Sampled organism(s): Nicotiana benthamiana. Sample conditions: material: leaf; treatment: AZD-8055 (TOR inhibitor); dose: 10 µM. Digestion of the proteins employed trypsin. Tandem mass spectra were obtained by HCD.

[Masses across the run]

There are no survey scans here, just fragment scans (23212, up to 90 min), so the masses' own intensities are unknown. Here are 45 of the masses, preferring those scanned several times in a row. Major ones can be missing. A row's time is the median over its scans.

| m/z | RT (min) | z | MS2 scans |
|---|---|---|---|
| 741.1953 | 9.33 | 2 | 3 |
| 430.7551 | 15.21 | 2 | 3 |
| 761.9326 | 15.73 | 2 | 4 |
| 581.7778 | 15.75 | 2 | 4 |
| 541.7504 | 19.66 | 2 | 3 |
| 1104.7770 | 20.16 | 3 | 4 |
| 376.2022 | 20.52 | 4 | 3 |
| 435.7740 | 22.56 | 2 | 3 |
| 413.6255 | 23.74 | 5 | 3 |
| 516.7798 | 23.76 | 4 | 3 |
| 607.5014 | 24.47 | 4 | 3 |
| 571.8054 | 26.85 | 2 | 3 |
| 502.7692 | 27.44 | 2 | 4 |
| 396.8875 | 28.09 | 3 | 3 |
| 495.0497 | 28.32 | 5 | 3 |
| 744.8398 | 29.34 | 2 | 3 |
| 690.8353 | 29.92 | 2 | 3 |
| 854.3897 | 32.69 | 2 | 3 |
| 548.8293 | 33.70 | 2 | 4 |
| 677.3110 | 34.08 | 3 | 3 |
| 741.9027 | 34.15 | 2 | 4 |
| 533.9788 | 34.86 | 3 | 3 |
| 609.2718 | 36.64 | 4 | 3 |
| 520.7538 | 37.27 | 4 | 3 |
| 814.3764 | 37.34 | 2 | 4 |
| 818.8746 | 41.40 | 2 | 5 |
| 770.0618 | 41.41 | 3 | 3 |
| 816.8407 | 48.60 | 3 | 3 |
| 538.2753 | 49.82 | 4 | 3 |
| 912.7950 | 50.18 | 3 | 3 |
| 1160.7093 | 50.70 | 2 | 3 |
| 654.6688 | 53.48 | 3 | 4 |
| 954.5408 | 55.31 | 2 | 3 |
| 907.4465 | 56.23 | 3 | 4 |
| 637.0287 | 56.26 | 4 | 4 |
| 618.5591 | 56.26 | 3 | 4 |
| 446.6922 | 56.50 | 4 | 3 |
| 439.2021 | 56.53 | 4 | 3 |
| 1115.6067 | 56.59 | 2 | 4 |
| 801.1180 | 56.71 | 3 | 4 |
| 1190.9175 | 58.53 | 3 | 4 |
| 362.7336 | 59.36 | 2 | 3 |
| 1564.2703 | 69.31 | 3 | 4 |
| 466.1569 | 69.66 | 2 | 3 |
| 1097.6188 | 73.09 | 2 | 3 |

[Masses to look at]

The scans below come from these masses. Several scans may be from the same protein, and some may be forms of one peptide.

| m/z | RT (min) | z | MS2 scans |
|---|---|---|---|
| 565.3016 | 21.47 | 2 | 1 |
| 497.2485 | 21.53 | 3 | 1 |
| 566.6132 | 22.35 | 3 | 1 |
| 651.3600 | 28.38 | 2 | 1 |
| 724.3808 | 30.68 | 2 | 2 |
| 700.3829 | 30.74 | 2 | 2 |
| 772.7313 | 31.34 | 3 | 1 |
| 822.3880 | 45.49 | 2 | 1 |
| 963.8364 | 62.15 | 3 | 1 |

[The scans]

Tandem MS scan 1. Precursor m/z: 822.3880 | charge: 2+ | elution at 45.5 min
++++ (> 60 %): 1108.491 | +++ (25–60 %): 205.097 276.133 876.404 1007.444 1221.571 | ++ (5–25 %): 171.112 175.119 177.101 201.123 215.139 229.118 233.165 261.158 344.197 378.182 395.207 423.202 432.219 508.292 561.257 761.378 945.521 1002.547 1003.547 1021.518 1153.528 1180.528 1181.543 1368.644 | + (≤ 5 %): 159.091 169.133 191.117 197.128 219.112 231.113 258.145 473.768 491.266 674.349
Fragment matches:
m/z 175.119: y1
m/z 177.101: a2
m/z 191.117: int FA-CO
m/z 197.128: int IT-H2O
m/z 201.123: int SL
m/z 205.097: b2
m/z 215.139: int IT
m/z 219.112: int FA
m/z 233.165: int FI-CO
m/z 261.158: int FI
m/z 276.133: b3
m/z 395.207: a4
m/z 423.202: b4
m/z 432.219: y4
m/z 561.257: y5
m/z 674.349: y6
m/z 761.378: y7
m/z 876.404: y8
m/z 1007.444: y9
m/z 1108.491: y10
m/z 1221.571: y11
m/z 1368.644: y12
What it could be:
  GFAFITMDSLEGAER, 0.99

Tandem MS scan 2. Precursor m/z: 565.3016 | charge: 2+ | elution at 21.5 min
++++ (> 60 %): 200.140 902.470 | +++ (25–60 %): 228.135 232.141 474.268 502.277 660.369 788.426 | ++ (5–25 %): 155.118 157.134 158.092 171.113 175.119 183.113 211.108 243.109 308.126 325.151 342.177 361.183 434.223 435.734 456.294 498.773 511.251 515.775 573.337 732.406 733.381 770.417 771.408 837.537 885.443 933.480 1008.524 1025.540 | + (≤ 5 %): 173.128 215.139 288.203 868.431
Fragment matches:
m/z 158.092: y1-NH3
m/z 175.119: y1
m/z 200.140: a2
m/z 211.108: b2-NH3
m/z 228.135: b2
m/z 232.141: y2
m/z 243.109: int NQ
m/z 325.151: b3-NH3
m/z 342.177: b3
m/z 361.183: y3
m/z 474.268: y4
m/z 573.337: y5
m/z 660.369: y6
m/z 770.417: y7-H2O
m/z 771.408: y7-NH3
m/z 788.426: y7
m/z 885.443: y8-NH3
m/z 902.470: y8
What it could be:
  NLNQSVLEGR, 0.99

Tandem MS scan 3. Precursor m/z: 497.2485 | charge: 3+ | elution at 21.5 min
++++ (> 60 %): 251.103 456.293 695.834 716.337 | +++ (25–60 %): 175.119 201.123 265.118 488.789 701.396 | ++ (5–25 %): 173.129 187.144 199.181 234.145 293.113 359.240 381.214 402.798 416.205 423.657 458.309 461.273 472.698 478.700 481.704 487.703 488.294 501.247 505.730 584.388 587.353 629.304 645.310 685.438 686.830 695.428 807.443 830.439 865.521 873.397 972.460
Fragment matches:
m/z 173.129: a2
m/z 201.123: b2
m/z 234.145: y2
m/z 381.214: y3
m/z 501.247: y4-NH3
m/z 629.304: y5-H2O
m/z 645.310: y10++
m/z 686.830: y11-H2O++
m/z 695.834: y11++
m/z 972.460: b8
What it could be:
  VTERDLEEHFSK, 0.90

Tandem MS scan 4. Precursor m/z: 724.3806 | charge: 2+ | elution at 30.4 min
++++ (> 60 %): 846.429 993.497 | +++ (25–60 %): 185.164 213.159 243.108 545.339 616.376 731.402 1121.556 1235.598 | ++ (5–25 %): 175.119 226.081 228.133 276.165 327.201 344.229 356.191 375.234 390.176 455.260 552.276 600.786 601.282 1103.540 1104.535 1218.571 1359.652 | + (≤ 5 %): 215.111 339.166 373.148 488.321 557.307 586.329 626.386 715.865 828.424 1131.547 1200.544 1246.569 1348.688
Fragment matches:
m/z 185.164: a2
m/z 213.159: b2
m/z 215.111: int NQ-CO
m/z 228.133: int LN
m/z 243.108: int NQ
m/z 327.201: b3
m/z 356.191: int LNQ
m/z 455.260: b4
m/z 552.276: y10-H2O++
m/z 715.865: parent-NH3++
m/z 993.497: y9
m/z 1103.540: y10-H2O
m/z 1104.535: y10-NH3
m/z 1121.556: y10
m/z 1218.571: y11-NH3
m/z 1235.598: y11
m/z 1348.688: y12
What it could be:
  VLNQISFSTHSSK, 0.80
  other, 0.20

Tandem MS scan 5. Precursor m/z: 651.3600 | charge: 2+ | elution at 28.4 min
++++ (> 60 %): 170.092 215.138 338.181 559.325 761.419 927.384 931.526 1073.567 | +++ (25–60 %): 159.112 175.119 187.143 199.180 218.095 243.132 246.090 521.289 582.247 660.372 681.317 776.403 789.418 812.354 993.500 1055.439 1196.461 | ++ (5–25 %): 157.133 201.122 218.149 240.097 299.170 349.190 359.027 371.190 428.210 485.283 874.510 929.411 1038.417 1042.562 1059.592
Fragment matches:
m/z 201.122: y2-NH3
m/z 215.138: a2
m/z 218.149: y2
m/z 243.132: b2
m/z 299.170: int QGI
m/z 349.190: y3
m/z 371.190: b3
m/z 428.210: b4
m/z 521.289: y10-H2O++
m/z 559.325: y5
m/z 660.372: y6
m/z 761.419: y7
m/z 874.510: y8
m/z 931.526: y9
m/z 1042.562: y10-NH3
m/z 1059.592: y10
What it could be:
  LEQGITTPLMAK, 0.99
Likely interfering peptide: NMQDMVEDYR, charge 2, m/z 650.77; its peaks: y1 175.119, b2 246.090, y2 338.181, y4 582.247, y5 681.317, y6 812.354, y7 927.384, y8 1055.439

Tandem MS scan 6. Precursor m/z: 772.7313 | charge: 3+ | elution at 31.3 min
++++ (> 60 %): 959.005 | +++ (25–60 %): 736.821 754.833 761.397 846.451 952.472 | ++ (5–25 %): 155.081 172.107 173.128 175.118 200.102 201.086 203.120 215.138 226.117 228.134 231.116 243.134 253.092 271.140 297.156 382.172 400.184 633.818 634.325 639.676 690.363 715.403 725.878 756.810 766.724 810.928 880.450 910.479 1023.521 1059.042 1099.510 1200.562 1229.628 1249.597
Fragment matches:
m/z 172.107: a2
m/z 175.118: y1
m/z 200.102: b2
m/z 201.086: int AE
m/z 226.117: int PQ
m/z 271.140: b3
m/z 297.156: int PQA
m/z 382.172: b4-H2O
m/z 400.184: b4
m/z 633.818: y13++
m/z 634.325: y13++ 13C
m/z 690.363: y14++
m/z 725.878: y15++
m/z 761.397: y16++
m/z 766.724: parent-H2O+++
m/z 810.928: y17++
m/z 846.451: y18++
m/z 910.479: y19++
m/z 959.005: y20++
m/z 1023.521: y21++
m/z 1059.042: y22++
m/z 1249.597: y13-NH3
What it could be:
  QAAEPQAVAALPTYGR[+14.0157]GAGGFGGR, 0.30
  other, 0.70

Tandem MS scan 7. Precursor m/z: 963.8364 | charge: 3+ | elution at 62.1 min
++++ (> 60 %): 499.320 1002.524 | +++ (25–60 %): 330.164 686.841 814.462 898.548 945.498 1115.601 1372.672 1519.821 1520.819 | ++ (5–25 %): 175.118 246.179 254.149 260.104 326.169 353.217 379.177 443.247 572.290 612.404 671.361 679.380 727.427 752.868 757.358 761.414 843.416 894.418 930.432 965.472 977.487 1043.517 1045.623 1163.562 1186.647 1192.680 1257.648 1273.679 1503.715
Fragment matches:
m/z 246.179: y2
m/z 254.149: int PGV
m/z 326.169: int DLP
m/z 330.164: b3
m/z 353.217: int PGVV
m/z 443.247: b4
m/z 499.320: y5
m/z 572.290: b5
m/z 612.404: y6
m/z 671.361: b6
m/z 686.841: b12++
m/z 727.427: y7
m/z 814.462: y8
m/z 843.416: b15-H2O++
m/z 945.498: y9
m/z 1002.524: y10
m/z 1043.517: b9
m/z 1115.601: y11
m/z 1186.647: y12
m/z 1257.648: b11
m/z 1273.679: y13
m/z 1372.672: b12
m/z 1503.715: b13
What it could be:
  TDLIEVDKETLDMLSALGMSDLPGVVK, 0.99

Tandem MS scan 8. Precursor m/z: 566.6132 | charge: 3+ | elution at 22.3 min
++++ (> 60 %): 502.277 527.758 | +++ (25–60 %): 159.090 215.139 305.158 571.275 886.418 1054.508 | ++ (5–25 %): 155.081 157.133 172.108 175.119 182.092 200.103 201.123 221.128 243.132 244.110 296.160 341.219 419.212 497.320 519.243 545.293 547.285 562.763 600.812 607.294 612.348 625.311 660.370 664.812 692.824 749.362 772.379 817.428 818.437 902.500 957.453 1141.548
Fragment matches:
m/z 159.090: Imm-W
m/z 172.108: a2
m/z 182.092: b2-H2O
m/z 200.103: b2
m/z 244.110: int GW
m/z 296.160: b3-NH3
m/z 341.219: y3
m/z 497.320: y4
m/z 519.243: y9-NH3++
m/z 527.758: y9++
m/z 562.763: y10-NH3++
m/z 571.275: y10++
m/z 612.348: y5
m/z 625.311: b6-H2O
m/z 692.824: y12++
m/z 749.362: y13++
m/z 772.379: y6
m/z 886.418: y7
m/z 957.453: y8
m/z 1054.508: y9
m/z 1141.548: y10
What it could be:
  QAIGWSPANC[+57.0215]DRPPK via the M+1 peak, 0.99

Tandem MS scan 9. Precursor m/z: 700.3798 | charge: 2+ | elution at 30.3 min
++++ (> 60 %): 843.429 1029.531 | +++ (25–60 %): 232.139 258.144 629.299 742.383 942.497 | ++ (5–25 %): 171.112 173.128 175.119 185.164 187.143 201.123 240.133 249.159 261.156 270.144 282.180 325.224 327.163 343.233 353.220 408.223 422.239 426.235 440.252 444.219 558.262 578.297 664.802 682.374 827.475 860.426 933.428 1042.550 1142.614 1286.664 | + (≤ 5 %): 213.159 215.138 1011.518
Fragment matches:
m/z 171.112: b2
m/z 173.128: int SL-CO
m/z 175.119: y1
m/z 187.143: int TL-CO
m/z 201.123: int SL
m/z 215.138: int TL
m/z 232.139: y2
m/z 240.133: b3-H2O
m/z 258.144: b3
m/z 353.220: b4-H2O
m/z 440.252: b5-H2O
m/z 444.219: y4
m/z 558.262: y5
m/z 629.299: y6
m/z 742.383: y7
m/z 843.429: y8
m/z 942.497: y9
m/z 1011.518: y10-H2O
m/z 1029.531: y10
m/z 1142.614: y11
m/z 1286.664: y13
What it could be:
  IGSLSVTLANPDGR, 0.99

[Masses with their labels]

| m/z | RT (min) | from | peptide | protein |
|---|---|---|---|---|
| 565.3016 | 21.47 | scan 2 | NLNQSVLEGR | a variant or close relative of Uncharacterized protein LOC107783926 (A0AC58TKH8) |
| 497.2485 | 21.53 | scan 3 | VTERDLEEHFSK | Uncharacterized protein LOC107783926 (A0AC58TKH8) (or a close relative) |
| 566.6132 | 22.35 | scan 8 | QAIGWSPANC[+57.0215]DRPPK via the M+1 peak | Aspartic proteinase Asp1 (A0A1U7VPJ7) |
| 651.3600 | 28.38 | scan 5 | LEQGITTPLMAK | DNA-damage-repair/toleration protein DRT111, chloroplastic (A0A1U7YBD3) |
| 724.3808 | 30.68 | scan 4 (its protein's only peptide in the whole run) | VLNQISFSTHSSK (uncertain) | Transcription termination factor MTERF4, chloroplastic (A0A1U7W5R5), if the peptide is right (rests on one peptide) |
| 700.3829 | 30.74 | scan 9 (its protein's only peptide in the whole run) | IGSLSVTLANPDGR | AT-hook motif nuclear-localized protein (A0A1U7VJ88) (rests on one peptide) |
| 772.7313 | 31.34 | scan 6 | QAAEPQAVAALPTYGR[+14.0157]GAGGFGGR (only a guess) | 40S ribosomal protein S17-like (A0A1U7V996), if the peptide is right |
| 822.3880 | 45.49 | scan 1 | GFAFITMDSLEGAER | Uncharacterized protein LOC107783926 (A0AC58TKH8) |
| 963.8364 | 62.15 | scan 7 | TDLIEVDKETLDMLSALGMSDLPGVVK | 40S ribosomal protein S17-like (A0A1U7V996) |

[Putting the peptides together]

- Scans 1, 2 and 3: 3 peptides of Uncharacterized protein LOC107783926 (LOC107783926, A0AC58TKH8, Nicotiana tabacum) or of its close relatives.